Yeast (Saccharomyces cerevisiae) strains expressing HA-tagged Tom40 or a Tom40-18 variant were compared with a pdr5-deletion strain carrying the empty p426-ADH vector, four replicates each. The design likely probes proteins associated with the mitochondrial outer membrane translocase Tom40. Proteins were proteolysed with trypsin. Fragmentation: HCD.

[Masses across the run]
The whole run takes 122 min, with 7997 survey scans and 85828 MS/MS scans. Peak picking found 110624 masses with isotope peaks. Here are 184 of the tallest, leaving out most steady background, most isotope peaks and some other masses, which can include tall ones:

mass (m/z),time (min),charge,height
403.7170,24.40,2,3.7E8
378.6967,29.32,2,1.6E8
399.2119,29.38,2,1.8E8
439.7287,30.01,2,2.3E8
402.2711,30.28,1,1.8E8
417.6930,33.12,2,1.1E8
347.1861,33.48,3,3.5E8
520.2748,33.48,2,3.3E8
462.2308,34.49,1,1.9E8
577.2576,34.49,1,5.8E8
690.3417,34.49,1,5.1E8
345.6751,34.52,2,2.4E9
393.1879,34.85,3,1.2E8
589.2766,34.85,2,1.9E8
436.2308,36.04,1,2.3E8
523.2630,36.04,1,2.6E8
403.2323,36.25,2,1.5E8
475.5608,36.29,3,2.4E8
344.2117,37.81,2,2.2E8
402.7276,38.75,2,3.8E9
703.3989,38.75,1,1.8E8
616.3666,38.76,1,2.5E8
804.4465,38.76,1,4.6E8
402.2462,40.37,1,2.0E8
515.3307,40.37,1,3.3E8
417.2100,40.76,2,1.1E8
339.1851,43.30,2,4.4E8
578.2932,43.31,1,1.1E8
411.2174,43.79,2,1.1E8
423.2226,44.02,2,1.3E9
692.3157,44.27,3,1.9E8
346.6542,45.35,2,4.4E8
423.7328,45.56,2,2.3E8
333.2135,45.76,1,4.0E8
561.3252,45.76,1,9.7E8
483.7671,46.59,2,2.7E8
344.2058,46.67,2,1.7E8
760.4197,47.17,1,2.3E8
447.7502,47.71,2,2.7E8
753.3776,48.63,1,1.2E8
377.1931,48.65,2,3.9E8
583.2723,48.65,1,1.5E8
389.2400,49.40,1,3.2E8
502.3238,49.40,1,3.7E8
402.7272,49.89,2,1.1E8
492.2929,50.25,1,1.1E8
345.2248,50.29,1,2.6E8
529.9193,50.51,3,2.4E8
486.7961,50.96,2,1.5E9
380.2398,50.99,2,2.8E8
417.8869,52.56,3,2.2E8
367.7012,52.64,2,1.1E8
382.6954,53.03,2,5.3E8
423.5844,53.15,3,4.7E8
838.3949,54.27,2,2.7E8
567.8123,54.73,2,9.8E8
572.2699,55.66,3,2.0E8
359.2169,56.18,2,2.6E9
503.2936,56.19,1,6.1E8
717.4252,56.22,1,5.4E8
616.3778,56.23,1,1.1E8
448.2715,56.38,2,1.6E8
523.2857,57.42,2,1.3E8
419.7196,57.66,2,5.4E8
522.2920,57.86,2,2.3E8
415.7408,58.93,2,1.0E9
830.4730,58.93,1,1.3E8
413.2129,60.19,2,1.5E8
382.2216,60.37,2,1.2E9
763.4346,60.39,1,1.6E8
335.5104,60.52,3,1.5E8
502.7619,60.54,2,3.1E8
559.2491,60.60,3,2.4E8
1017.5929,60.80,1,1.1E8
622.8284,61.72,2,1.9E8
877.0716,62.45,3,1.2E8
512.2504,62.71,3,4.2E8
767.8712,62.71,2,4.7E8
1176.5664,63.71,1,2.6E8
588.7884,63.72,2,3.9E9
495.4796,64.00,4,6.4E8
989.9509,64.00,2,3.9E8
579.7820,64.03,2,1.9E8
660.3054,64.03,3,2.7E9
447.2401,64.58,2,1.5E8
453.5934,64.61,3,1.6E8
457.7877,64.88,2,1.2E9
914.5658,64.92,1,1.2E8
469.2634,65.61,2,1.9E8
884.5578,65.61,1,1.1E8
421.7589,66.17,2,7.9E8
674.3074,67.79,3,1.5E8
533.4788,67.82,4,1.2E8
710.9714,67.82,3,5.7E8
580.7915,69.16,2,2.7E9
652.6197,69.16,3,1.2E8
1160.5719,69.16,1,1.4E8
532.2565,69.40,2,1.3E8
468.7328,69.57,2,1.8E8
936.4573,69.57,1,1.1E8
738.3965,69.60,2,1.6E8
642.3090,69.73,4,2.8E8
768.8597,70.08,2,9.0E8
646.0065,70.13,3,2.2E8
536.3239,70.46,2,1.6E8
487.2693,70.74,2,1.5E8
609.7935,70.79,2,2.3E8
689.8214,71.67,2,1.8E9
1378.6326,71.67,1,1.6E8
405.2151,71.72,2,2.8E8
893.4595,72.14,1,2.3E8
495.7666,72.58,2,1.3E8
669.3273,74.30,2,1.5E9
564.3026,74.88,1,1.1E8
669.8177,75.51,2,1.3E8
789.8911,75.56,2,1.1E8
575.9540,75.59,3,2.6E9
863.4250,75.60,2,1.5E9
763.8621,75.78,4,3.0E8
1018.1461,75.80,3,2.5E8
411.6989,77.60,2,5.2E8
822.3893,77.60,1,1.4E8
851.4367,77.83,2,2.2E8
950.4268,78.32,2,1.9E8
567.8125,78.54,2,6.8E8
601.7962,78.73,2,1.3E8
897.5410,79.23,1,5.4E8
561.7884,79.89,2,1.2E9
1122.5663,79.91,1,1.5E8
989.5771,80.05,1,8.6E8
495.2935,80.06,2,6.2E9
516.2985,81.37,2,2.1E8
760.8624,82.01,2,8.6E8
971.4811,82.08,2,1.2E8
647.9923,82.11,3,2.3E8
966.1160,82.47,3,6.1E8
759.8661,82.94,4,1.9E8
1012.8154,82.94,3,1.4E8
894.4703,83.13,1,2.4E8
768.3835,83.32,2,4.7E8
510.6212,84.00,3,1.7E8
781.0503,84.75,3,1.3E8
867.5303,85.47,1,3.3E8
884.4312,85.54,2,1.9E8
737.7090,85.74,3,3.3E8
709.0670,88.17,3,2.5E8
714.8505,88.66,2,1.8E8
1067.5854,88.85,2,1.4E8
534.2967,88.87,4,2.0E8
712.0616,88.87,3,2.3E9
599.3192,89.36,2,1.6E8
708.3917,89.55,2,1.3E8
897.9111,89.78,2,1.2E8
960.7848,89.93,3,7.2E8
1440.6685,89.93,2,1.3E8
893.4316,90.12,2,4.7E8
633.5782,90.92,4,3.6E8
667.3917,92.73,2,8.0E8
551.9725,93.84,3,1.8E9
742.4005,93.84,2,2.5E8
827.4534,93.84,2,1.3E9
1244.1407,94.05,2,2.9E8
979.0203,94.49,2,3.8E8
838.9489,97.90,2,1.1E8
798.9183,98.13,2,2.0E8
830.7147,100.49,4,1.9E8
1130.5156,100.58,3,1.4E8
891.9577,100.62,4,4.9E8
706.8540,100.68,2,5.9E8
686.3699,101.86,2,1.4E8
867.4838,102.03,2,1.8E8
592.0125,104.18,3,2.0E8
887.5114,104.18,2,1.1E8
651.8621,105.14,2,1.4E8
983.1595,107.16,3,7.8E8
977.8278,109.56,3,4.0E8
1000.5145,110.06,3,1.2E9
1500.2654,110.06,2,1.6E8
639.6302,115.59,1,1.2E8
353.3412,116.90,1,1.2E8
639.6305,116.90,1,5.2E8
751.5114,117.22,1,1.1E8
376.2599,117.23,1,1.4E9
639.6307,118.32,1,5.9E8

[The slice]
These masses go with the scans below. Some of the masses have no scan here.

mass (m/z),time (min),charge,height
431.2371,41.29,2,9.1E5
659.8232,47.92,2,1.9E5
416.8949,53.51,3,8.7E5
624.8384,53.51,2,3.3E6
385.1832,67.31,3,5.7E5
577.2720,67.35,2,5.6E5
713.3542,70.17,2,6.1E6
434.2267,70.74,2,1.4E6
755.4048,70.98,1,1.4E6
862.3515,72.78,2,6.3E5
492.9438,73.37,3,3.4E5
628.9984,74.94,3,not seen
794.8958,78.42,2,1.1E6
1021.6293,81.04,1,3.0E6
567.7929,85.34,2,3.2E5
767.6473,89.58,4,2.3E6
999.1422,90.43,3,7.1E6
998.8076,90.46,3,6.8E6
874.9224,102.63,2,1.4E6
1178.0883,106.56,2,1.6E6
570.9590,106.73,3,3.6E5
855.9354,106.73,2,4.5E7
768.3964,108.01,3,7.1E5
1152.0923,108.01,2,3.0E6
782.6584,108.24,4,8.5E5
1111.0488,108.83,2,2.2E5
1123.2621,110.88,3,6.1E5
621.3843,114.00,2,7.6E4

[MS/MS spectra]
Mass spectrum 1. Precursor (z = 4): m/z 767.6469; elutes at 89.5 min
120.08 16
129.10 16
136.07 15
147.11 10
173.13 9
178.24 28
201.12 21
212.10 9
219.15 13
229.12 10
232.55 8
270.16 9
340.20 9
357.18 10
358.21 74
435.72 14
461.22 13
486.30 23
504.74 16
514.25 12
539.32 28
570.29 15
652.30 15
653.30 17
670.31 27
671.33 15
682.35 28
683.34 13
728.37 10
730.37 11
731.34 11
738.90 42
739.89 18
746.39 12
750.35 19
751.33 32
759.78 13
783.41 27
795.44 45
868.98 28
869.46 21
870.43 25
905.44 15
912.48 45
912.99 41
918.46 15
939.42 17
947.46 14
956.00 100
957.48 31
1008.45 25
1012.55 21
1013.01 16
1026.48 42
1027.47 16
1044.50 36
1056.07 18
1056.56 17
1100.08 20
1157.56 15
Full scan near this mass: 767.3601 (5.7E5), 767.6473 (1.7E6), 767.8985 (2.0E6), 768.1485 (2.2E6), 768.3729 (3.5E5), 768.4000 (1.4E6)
Ranking:
* KNNPDTLSSSLSSFILSNHEEPAIKPNK	secure
Interpreted peaks: 956.00 y17^2 | 358.21 y3 | 795.44 y14^2 | 912.48 y16^2 | 1026.48 b10-H2O | 738.90 y13^2 | 1044.50 b10 | 957.48 b9 | 868.98 y15^2 | 682.35 y12^2 | 670.31 b6 | 783.41 b7 | 870.43 b8 | 486.30 y4 | 201.12 internal LS | 1012.55 y18^2 | 1056.07 y19^2 | 120.08 F immonium | 129.10 y1-H2O | 1013.01 b19-H2O^2 | 1027.47 b10-NH3 | 570.29 b11-H2O^2 | 652.30 b6-H2O | 1157.56 b11 | 435.72 b8^2 | 514.25 b10-NH3^2 | 730.37 y13-NH3^2 | 731.34 b14-NH3^2 | 147.11 y1 | 340.20 y3-H2O | 173.13 internal LS-CO

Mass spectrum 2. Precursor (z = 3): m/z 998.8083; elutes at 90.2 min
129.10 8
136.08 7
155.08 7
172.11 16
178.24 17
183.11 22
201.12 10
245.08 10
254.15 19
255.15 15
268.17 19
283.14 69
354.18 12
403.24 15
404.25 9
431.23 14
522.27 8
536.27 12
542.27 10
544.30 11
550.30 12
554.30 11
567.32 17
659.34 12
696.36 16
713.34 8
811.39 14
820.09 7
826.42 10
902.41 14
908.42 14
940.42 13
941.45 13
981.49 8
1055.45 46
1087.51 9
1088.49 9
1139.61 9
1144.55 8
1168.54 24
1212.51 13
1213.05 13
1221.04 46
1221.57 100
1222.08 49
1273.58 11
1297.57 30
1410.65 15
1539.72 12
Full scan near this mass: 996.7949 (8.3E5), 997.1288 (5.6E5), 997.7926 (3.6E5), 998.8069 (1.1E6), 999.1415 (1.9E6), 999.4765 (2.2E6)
Ranking:
* LSAPGQPGLYIDQDELEIDEDEYKEK	probable
Interpreted peaks: 283.14 internal PGQ | 1055.45 y8 | 1297.57 y10 | 1168.54 y9 | 183.11 b2-H2O | 268.17 internal PGL | 254.15 b3-H2O | 567.32 y4 | 696.36 y5 | 1410.65 y11 | 811.39 y6 | 431.23 internal PGLY | 940.42 y7 | 354.18 internal APGQ | 659.34 internal PGLYID | 1539.72 y12 | 550.30 y4-NH3 | 536.27 b6-H2O | 554.30 b6 | 201.12 b2 | 404.25 y3 | 129.10 y1-H2O | 136.08 Y immonium

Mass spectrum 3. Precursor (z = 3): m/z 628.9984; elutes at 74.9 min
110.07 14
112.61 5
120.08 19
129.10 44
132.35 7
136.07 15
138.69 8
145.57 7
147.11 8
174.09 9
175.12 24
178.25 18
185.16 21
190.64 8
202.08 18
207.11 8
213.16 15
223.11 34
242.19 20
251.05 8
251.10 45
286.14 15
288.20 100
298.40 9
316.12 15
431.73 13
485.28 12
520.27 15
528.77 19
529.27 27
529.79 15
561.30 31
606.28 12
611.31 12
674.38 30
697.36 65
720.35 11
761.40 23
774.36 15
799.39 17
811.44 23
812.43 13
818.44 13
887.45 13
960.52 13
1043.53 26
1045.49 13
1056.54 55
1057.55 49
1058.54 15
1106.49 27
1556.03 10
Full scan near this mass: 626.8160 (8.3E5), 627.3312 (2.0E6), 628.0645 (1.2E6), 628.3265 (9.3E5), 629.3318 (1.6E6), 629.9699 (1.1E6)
Ranking:
* SYLKPEENLHLGTDLR	secure
Interpreted peaks: 288.20 y2 | 697.36 y12^2 | 1056.54 b9-H2O | 251.10 b2 | 223.11 a2 | 561.30 y5 | 674.38 y6 | 175.12 y1 | 811.44 y7 | 761.40 y13^2 | 242.19 internal LK | 528.77 b9-H2O^2 | 799.39 b14^2 | 136.07 Y immonium | 110.07 H immonium

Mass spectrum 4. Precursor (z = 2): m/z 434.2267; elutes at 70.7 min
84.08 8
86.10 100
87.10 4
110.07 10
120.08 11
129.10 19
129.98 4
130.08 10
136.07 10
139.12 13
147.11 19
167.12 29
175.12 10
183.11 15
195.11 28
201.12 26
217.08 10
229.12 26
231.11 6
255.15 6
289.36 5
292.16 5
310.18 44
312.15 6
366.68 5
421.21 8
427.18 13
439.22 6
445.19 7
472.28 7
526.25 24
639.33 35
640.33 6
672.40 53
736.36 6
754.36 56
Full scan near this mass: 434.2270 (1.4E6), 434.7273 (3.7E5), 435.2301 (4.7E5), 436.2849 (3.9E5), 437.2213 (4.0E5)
Ranking:
* IDLSEYK	secure
Interpreted peaks: 86.10 L/I immonium | 754.36 y6 | 310.18 y2 | 639.33 y5 | 229.12 b2 | 201.12 a2 | 526.25 y4 | 129.10 y1-H2O | 147.11 y1 | 130.08 y1-NH3 | 136.07 Y immonium | 217.08 internal SE | 84.08 K-NH3 immonium | 421.21 y3-H2O | 445.19 internal DLSE | 439.22 y3 | 87.10 L/I immonium iso1

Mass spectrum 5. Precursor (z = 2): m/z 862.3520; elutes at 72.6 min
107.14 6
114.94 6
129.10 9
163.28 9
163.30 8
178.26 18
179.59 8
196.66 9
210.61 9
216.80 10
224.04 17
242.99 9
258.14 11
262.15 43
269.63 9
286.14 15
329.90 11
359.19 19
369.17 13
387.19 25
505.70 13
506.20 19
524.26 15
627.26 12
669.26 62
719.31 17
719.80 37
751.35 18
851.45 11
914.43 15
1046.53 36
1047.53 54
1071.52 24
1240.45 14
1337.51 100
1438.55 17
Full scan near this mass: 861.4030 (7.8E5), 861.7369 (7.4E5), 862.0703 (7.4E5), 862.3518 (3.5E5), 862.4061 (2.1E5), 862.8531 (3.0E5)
Ranking:
* GDLTSPDDM(+15.99)ENAINES	uncertain
Interpreted peaks: 1337.51 y12 | 387.19 b4 | 359.19 a4 | 1438.55 y13 | 286.14 b3 | 369.17 b4-H2O | 258.14 a3

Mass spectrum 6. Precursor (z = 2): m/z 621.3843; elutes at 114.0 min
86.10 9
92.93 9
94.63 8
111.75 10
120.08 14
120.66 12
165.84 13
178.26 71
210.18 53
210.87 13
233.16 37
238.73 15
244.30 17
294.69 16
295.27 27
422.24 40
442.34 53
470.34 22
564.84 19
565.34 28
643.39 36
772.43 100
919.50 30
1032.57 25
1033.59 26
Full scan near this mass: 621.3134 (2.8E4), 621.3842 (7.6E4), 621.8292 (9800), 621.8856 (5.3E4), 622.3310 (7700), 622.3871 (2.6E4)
Ranking: not identified

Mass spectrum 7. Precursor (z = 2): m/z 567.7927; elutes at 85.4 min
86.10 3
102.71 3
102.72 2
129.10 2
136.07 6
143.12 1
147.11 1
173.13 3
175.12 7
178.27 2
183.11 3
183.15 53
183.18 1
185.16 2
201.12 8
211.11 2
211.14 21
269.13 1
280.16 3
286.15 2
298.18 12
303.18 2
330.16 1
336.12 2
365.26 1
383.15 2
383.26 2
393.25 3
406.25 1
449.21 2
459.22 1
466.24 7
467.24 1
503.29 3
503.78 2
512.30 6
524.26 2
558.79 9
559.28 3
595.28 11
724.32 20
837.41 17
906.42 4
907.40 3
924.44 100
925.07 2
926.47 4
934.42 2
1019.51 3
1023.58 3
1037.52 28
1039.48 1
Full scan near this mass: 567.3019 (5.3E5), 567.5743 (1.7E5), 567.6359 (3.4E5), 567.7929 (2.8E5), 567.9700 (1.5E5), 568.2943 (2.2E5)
Ranking:
* PLSLEEYQR	secure
Interpreted peaks: 924.44 y7 | 183.15 a2 | 1037.52 y8 | 211.14 b2 | 724.32 y5 | 837.41 y6 | 298.18 b3 | 595.28 y4 | 558.79 parent-H2O^2 | 201.12 internal LS | 466.24 y3 | 175.12 y1 | 136.07 Y immonium | 906.42 y7-H2O | 183.11 internal LS-H2O | 86.10 L/I immonium | 280.16 b3-H2O | 907.40 y7-NH3 | 173.13 internal LS-CO | 559.28 parent-NH3^2 | 393.25 b4-H2O | 1019.51 y8-H2O | 286.15 y2-NH3 | 449.21 y3-NH3 | 303.18 y2

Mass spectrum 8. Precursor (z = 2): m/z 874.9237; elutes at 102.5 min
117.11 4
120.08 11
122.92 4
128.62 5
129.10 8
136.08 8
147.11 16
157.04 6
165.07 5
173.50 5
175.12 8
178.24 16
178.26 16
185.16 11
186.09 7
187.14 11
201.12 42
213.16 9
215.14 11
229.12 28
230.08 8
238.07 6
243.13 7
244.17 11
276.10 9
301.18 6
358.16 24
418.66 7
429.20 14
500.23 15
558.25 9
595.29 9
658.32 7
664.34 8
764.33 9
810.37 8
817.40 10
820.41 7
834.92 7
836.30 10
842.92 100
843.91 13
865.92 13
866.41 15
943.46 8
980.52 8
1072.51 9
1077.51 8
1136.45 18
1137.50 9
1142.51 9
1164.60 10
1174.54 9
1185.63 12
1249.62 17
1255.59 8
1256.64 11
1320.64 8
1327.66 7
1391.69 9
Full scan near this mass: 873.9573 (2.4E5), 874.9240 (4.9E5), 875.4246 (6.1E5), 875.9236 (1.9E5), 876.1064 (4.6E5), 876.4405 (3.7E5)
Ranking:
* DIEAALETYNLM(+15.99)SLK + a sodium ion in place of a proton (+21.982 Da) (site open)	probable
Interpreted peaks: 842.92 parent-CH4SO^2 | 201.12 a2 | 229.12 b2 | 358.16 b3 | 1249.62 y10 | 147.11 y1 | 866.41 parent-NH3^2 | 500.23 b5 | 429.20 b4 | 865.92 parent-H2O^2 | 1256.64 y11-CH4SO | 817.40 y14^2 | 1142.51 b10 | 1391.69 y12 | 764.33 b7 | 136.08 Y immonium | 129.10 y1-H2O | 1320.64 y11 | 1255.59 b11

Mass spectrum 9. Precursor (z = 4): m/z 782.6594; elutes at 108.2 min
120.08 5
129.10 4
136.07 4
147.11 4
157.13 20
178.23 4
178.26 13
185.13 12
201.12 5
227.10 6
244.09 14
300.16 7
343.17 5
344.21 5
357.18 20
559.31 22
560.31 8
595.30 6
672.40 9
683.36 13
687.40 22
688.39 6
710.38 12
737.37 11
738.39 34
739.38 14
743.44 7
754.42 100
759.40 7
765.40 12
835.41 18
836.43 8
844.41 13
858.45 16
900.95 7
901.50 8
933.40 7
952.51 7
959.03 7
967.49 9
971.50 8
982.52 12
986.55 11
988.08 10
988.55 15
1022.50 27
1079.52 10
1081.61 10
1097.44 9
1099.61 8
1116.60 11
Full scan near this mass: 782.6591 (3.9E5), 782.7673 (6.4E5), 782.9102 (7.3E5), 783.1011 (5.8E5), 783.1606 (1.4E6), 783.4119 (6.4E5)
Ranking:
* KAIDSSQTAGYHVDLTIQDLLDAIPDISK	probable
Interpreted peaks: 1022.50 b19^2 | 559.31 y5 | 357.18 b7-NH3^2 | 835.41 b16-H2O^2 | 858.45 y8 | 844.41 b16^2 | 672.40 y6 | 743.44 y7 | 300.16 internal AID | 900.95 b17^2 | 129.10 y1-H2O | 136.07 Y immonium

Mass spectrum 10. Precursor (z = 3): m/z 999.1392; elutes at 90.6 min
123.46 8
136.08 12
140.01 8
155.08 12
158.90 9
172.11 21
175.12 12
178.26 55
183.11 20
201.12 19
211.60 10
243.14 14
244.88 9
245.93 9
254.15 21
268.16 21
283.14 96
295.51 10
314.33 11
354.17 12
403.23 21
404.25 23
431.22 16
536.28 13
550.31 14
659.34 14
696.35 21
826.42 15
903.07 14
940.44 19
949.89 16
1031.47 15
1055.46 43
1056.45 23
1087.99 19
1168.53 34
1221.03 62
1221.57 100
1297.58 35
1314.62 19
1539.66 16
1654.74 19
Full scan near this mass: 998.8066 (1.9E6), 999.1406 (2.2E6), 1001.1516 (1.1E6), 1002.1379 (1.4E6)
Relative to scan 2, the neutral mass is about 0.99 Da heavier. Shared peaks include scan 2's b2, y3, y5, y7, y8, y9 and y10.
Ranking:
* LSAPGQPGLYIDQ(+0.98)DELEIDEDEYKEK	probable
Interpreted peaks: 1221.57 y20^2 | 283.14 internal PGQ | 1055.46 y8 | 1297.58 y10 | 1168.53 y9 | 404.25 y3 | 254.15 b3-H2O | 696.35 y5 | 183.11 b2-H2O | 1087.99 y17^2 | 1654.74 y13 | 940.44 y7 | 201.12 b2 | 949.89 y15^2 | 243.14 internal EL | 659.34 internal PGLYID | 536.28 b6-H2O | 136.08 Y immonium | 155.08 internal PG

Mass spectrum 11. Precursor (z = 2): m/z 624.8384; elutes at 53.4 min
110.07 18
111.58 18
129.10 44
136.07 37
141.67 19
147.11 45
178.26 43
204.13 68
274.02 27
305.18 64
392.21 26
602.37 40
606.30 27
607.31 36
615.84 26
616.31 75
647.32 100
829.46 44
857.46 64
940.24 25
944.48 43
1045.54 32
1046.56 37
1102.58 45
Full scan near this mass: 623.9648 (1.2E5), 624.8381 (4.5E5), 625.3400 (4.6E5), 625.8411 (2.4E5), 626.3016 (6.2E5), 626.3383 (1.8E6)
Ranking:
* RFTGNAPLSTGK	probable
Interpreted peaks: 647.32 b6 | 616.31 parent-NH3^2 | 204.13 y2 | 857.46 b8 | 305.18 y3 | 147.11 y1 | 1102.58 b11 | 129.10 y1-H2O | 829.46 a8 | 944.48 b9 | 1045.54 b10 | 615.84 parent-H2O^2 | 392.21 y4

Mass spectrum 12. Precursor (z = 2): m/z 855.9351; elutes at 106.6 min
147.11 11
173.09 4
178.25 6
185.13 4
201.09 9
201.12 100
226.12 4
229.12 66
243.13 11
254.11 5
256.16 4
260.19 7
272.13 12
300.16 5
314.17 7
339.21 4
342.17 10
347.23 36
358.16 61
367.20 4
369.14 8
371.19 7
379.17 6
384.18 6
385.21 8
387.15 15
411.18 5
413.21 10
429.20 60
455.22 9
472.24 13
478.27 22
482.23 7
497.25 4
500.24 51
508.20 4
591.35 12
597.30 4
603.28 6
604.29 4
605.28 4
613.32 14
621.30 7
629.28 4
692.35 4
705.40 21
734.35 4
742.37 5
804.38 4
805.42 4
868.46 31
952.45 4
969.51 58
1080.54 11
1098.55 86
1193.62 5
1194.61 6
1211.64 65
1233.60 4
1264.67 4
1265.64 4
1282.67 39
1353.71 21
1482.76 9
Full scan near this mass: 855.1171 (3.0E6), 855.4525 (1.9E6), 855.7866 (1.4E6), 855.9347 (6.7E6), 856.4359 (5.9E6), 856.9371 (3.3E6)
Relative to scan 8, this peptide measures about 37.98 Da lighter. Shared peaks include scan 8's b2, b3, b4, b5 and y1. Moved by the same mass: scan 8's y10 to 1211.64, y11 to 1282.67, y12 to 1353.71.
Ranking:
* DIEAALETYNLMSLK	secure
Interpreted peaks: 201.12 a2 | 1098.55 y9 | 229.12 b2 | 1211.64 y10 | 358.16 b3 | 429.20 b4 | 969.51 y8 | 500.24 b5 | 1282.67 y11 | 347.23 y3 | 868.46 y7 | 478.27 y4 | 1353.71 y12 | 705.40 y6 | 613.32 b6 | 472.24 a5 | 591.35 y5 | 272.13 internal EAA | 1080.54 y9-H2O | 147.11 y1 | 243.13 internal IE | 201.09 internal EA | 1482.76 y13 | 385.21 internal IEAA | 260.19 y2 | 482.23 b5-H2O | 1194.61 y10-NH3 | 1193.62 y10-H2O | 742.37 b7 | 411.18 b4-H2O | 254.11 internal EAA-H2O | 1264.67 y11-H2O | 185.13 internal AL | 1233.60 b11 | 173.09 internal EA-CO | 508.20 internal ETYN | 256.16 internal AAL | 1265.64 y11-NH3

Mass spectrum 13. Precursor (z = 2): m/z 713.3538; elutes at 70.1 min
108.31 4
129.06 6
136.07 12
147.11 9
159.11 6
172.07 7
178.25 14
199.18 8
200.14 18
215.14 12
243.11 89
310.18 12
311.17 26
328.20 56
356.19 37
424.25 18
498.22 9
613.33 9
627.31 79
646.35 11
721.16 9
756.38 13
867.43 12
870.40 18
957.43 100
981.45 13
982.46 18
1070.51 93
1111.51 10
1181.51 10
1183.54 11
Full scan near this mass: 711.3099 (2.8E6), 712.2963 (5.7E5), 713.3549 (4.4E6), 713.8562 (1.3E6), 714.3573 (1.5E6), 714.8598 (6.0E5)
Ranking:
* AGNIISNEPGYYK	secure
Interpreted peaks: 957.43 y8 | 1070.51 y9 | 243.11 b3 | 627.31 y5 | 328.20 a4 | 356.19 b4 | 870.40 y7 | 310.18 y2 | 136.07 Y immonium | 147.11 y1 | 172.07 internal GN | 129.06 b2

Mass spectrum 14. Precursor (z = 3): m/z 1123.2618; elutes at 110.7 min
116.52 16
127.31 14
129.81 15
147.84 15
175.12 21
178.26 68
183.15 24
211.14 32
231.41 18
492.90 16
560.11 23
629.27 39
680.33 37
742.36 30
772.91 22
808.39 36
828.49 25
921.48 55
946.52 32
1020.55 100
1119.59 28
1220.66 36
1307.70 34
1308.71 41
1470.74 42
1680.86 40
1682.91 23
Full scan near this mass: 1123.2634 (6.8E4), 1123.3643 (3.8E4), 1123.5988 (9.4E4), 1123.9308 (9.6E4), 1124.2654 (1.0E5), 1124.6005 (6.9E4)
Ranking:
* YLSILNELPVTSEDLPIYSTVVLQNVYER	probable
Interpreted peaks: 1020.55 y8 | 921.48 y7 | 1470.74 y12 | 1308.71 y11 iso1 | 1680.86 y14 | 680.33 y5 | 808.39 y6 | 1220.66 y10 | 1307.70 y11 | 946.52 b8 | 211.14 internal LP | 183.15 internal LP-CO | 175.12 y1

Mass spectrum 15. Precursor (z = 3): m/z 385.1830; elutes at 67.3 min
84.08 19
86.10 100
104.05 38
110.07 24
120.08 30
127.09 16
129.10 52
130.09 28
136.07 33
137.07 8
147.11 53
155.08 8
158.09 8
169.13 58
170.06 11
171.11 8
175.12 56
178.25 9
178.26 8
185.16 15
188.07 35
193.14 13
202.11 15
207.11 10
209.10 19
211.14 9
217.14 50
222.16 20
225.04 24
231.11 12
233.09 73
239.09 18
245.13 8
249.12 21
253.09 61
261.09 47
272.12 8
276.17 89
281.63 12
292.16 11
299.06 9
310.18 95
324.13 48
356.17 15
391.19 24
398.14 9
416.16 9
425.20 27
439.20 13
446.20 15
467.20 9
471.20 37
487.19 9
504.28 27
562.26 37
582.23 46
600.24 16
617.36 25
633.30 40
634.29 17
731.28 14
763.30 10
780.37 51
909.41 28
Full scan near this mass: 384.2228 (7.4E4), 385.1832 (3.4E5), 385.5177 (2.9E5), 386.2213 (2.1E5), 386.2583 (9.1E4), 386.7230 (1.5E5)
Ranking:
* IMEFAHDYK	secure
Interpreted peaks: 86.10 L/I immonium | 310.18 y2 | 147.11 y1 | 129.10 y1-H2O | 780.37 y6 | 217.14 a2 | 324.13 internal AHD | 633.30 y5 | 104.05 M immonium | 471.20 internal FAHD | 562.26 y4 | 136.07 Y immonium | 120.08 F immonium | 909.41 y7 | 130.09 y1-NH3 | 425.20 y3 | 110.07 H immonium | 84.08 K-NH3 immonium | 356.17 internal FAH | 446.20 y7-H2O^2 | 281.63 y4^2 | 292.16 y2-H2O | 416.16 internal HDY | 487.19 internal AHDY | 245.13 b2

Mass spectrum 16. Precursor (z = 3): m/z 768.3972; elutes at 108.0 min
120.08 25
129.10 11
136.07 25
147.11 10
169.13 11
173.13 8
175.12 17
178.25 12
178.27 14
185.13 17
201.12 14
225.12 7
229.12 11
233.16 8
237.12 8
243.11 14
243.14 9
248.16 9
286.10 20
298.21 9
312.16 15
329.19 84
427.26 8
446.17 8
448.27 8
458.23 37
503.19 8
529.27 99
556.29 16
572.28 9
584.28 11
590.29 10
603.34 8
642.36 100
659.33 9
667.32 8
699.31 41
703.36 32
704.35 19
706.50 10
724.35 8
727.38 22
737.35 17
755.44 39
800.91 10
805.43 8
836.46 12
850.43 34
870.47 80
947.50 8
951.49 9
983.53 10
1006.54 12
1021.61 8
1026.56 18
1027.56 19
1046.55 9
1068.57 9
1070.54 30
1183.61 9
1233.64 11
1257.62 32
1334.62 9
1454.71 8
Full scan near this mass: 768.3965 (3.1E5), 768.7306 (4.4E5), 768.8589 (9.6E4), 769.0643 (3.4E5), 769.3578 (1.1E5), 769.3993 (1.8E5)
Ranking:
* LALEEFFPVGC[+71.0371]GVDIIAEPGR	probable
Interpreted peaks: 642.36 y6 | 529.27 y5 | 329.19 y3 | 870.47 y8 | 755.44 y7 | 458.23 y4 | 850.43 b7 | 1257.62 y12 | 703.36 b6 | 120.08 F immonium | 727.38 y14^2 | 1026.56 y10 | 175.12 y1 | 185.13 b2 | 556.29 b5 | 312.16 y3-NH3 | 201.12 internal DI-CO | 229.12 internal DI | 800.91 y15^2 | 1334.62 b12 | 1046.55 b9 | 298.21 b3 | 243.14 internal LE | 446.17 internal C[+71.0371]GVD | 427.26 b4 | 947.50 b8 | 225.12 internal LE-H2O

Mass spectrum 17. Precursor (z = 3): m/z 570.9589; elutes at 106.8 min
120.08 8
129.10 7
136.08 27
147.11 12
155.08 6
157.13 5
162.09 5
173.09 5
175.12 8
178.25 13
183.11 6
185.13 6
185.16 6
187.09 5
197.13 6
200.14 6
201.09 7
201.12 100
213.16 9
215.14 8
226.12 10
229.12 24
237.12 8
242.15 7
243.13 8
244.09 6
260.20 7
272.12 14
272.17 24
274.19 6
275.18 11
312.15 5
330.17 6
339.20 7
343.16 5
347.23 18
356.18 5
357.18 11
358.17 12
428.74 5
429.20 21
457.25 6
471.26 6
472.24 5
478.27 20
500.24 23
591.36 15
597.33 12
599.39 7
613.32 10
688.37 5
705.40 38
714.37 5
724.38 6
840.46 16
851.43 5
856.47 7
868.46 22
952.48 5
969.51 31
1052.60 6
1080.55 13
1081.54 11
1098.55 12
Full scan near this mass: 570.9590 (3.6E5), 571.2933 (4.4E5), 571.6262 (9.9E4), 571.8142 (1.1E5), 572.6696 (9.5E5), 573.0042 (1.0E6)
Same neutral mass as scan 12, at another charge and at about the same time. Recurring here: that scan's y2, y3, y4, y5, y6, y7, y8 and y9.
Ranking:
* DIEAALETYNLMSLK	secure
Interpreted peaks: 201.12 a2 | 705.40 y6 | 969.51 y8 | 136.08 Y immonium | 229.12 b2 | 500.24 b5 | 868.46 y7 | 429.20 b4 | 478.27 y4 | 347.23 y3 | 591.36 y5 | 272.12 internal EAA | 1080.55 y9-H2O | 147.11 y1 | 1098.55 y9 | 613.32 b6 | 243.13 internal IE | 215.14 internal IE-CO | 260.20 y2 | 201.09 internal EA | 129.10 y1-H2O | 185.13 internal AL | 330.17 a3 | 157.13 internal AL-CO | 851.43 y7-NH3 | 173.09 internal EA-CO | 472.24 a5 | 952.48 y8-NH3 | 688.37 y6-NH3

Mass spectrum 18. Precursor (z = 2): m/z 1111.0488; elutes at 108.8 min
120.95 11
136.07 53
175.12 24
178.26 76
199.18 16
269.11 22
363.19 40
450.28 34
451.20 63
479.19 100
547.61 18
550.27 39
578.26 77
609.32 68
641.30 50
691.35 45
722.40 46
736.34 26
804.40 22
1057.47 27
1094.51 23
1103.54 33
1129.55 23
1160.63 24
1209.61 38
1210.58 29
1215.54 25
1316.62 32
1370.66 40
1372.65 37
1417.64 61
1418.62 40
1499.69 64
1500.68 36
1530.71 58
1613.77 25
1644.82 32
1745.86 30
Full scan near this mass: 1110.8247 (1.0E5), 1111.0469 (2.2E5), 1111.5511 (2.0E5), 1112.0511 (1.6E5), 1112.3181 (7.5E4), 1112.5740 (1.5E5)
Ranking:
* ILNHMIETGAEYIMELTDK	probable
Interpreted peaks: 609.32 b5 | 1499.69 y13 | 136.07 Y immonium | 722.40 b6 | 1370.66 y12 | 363.19 y3 | 1209.61 b11 | 1372.65 b12 | 1745.86 b15 | 736.34 y6 | 199.18 a2

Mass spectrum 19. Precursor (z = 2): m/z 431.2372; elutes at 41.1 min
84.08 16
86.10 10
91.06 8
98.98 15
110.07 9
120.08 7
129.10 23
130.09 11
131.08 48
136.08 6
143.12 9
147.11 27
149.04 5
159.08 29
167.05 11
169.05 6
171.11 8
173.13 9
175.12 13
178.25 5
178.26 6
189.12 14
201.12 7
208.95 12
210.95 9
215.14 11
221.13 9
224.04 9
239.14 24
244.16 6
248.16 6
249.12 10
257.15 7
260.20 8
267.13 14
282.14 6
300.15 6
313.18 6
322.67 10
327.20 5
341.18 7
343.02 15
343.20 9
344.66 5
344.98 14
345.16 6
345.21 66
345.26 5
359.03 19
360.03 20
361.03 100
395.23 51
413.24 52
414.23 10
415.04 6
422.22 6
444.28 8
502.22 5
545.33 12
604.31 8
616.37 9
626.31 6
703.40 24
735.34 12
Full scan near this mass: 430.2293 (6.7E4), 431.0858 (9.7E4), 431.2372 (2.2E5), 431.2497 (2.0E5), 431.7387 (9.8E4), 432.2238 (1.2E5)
Ranking:
* SASATVPTK	secure
Interpreted peaks: 345.21 y3 | 131.08 a2 | 159.08 b2 | 147.11 y1 | 703.40 y7 | 129.10 y1-H2O | 84.08 K-NH3 immonium | 545.33 y5 | 130.09 y1-NH3 | 616.37 y6 | 343.20 y7-H2O^2 | 444.28 y4 | 248.16 y2 | 327.20 y3-H2O

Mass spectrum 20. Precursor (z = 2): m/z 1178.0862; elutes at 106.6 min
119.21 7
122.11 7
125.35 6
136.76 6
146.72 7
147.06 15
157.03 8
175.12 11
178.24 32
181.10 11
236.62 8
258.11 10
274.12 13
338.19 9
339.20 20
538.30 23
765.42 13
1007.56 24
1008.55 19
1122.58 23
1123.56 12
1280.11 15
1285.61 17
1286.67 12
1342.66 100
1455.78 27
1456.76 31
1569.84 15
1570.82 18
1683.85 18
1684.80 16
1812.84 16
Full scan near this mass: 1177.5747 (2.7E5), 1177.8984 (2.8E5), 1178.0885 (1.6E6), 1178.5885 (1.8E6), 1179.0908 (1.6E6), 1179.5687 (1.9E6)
Ranking:
* GLVC[+71.0371]VENNIGYDLENLSLYR	probable
Interpreted peaks: 1342.66 y11 | 538.30 y4 | 1122.58 y9 | 765.42 y6 | 175.12 y1

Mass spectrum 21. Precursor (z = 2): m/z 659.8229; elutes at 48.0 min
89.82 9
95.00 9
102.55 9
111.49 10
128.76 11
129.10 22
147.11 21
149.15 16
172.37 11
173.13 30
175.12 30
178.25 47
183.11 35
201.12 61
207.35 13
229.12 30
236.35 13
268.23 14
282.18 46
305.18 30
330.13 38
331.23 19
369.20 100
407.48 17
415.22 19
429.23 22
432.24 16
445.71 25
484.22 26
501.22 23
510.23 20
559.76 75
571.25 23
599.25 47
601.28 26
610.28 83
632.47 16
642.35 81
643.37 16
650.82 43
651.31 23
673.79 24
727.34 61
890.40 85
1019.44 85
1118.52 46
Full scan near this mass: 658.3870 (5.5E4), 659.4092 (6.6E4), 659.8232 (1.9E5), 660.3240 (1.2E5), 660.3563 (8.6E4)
Ranking:
* VTVEYKDDHGR	secure
Interpreted peaks: 369.20 y3 | 1019.44 y8 | 890.40 y7 | 610.28 y10^2 | 559.76 y9^2 | 727.34 y6 | 201.12 b2 | 599.25 y5 | 282.18 b3-H2O | 1118.52 y9 | 650.82 parent-H2O^2 | 183.11 b2-H2O | 173.13 a2 | 229.12 internal VE | 175.12 y1 | 484.22 y4 | 601.28 y10-H2O^2 | 445.71 y7^2 | 501.22 y8-H2O^2 | 651.31 parent-NH3^2 | 429.23 b4 | 510.23 y8^2

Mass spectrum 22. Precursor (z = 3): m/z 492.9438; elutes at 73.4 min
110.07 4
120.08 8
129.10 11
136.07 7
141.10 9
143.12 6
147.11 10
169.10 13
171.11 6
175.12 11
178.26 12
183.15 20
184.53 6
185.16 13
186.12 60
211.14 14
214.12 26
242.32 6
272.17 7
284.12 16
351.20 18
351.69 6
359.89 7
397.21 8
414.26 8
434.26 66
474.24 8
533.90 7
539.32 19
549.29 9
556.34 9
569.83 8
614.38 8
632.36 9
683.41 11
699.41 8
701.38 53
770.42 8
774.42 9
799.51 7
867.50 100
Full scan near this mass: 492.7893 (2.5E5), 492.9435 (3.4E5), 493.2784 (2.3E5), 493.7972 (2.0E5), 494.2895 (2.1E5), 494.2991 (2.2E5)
Ranking:
* NVADPLPADALKPR	probable
Interpreted peaks: 867.50 y8 | 434.26 y8^2 | 186.12 a2 | 214.12 b2 | 183.15 internal PL-CO | 539.32 y10^2 | 284.12 internal ADP | 211.14 internal PL | 169.10 internal PA | 175.12 y1 | 632.36 y12^2 | 141.10 internal PA-CO | 699.41 y6 | 272.17 y2

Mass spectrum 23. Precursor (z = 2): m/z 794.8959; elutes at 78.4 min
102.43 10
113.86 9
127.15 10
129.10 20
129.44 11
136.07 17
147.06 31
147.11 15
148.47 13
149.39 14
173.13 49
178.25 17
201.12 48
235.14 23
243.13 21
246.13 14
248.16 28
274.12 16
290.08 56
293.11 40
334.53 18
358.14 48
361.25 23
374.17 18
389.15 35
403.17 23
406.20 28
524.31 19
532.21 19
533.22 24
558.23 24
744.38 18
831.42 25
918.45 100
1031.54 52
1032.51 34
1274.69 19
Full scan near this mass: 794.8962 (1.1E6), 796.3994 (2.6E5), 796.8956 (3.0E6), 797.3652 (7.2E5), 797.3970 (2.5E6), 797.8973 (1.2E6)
Ranking:
* SLNDQISSGYYITK	secure
Interpreted peaks: 918.45 y8 | 1031.54 y9 | 173.13 a2 | 201.12 b2 | 248.16 y2 | 831.42 y7 | 129.10 y1-H2O | 524.31 y4 | 744.38 y6 | 136.07 Y immonium | 147.11 y1

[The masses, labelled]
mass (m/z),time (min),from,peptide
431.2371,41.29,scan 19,SASATVPTK
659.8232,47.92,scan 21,VTVEYKDDHGR
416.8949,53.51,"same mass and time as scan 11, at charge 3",RFTGNAPLSTGK
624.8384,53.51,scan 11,RFTGNAPLSTGK
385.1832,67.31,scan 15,IMEFAHDYK
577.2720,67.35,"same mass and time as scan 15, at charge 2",IMEFAHDYK
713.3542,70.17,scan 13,AGNIISNEPGYYK
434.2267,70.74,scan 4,IDLSEYK
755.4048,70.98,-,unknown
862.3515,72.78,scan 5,GDLTSPDDM(+15.99)ENAINES (only a guess)
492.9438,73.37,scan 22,NVADPLPADALKPR
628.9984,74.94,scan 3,SYLKPEENLHLGTDLR
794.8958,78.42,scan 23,SLNDQISSGYYITK
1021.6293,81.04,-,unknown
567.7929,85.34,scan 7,PLSLEEYQR
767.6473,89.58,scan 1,KNNPDTLSSSLSSFILSNHEEPAIKPNK
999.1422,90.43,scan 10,LSAPGQPGLYIDQ(+0.98)DELEIDEDEYKEK
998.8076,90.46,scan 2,LSAPGQPGLYIDQDELEIDEDEYKEK
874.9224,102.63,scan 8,"DIEAALETYNLM(+15.99)SLK and a sodium ion in place of a proton (+21.982 Da), position not fixed by the fragments"
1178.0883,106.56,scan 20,GLVC[+71.0371]VENNIGYDLENLSLYR
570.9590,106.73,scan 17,DIEAALETYNLMSLK
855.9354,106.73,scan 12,DIEAALETYNLMSLK
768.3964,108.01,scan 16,LALEEFFPVGC[+71.0371]GVDIIAEPGR
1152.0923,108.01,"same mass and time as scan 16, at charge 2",LALEEFFPVGC[+71.0371]GVDIIAEPGR
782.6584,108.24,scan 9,KAIDSSQTAGYHVDLTIQDLLDAIPDISK
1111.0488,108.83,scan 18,ILNHMIETGAEYIMELTDK
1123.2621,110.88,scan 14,YLSILNELPVTSEDLPIYSTVVLQNVYER
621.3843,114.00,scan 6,unknown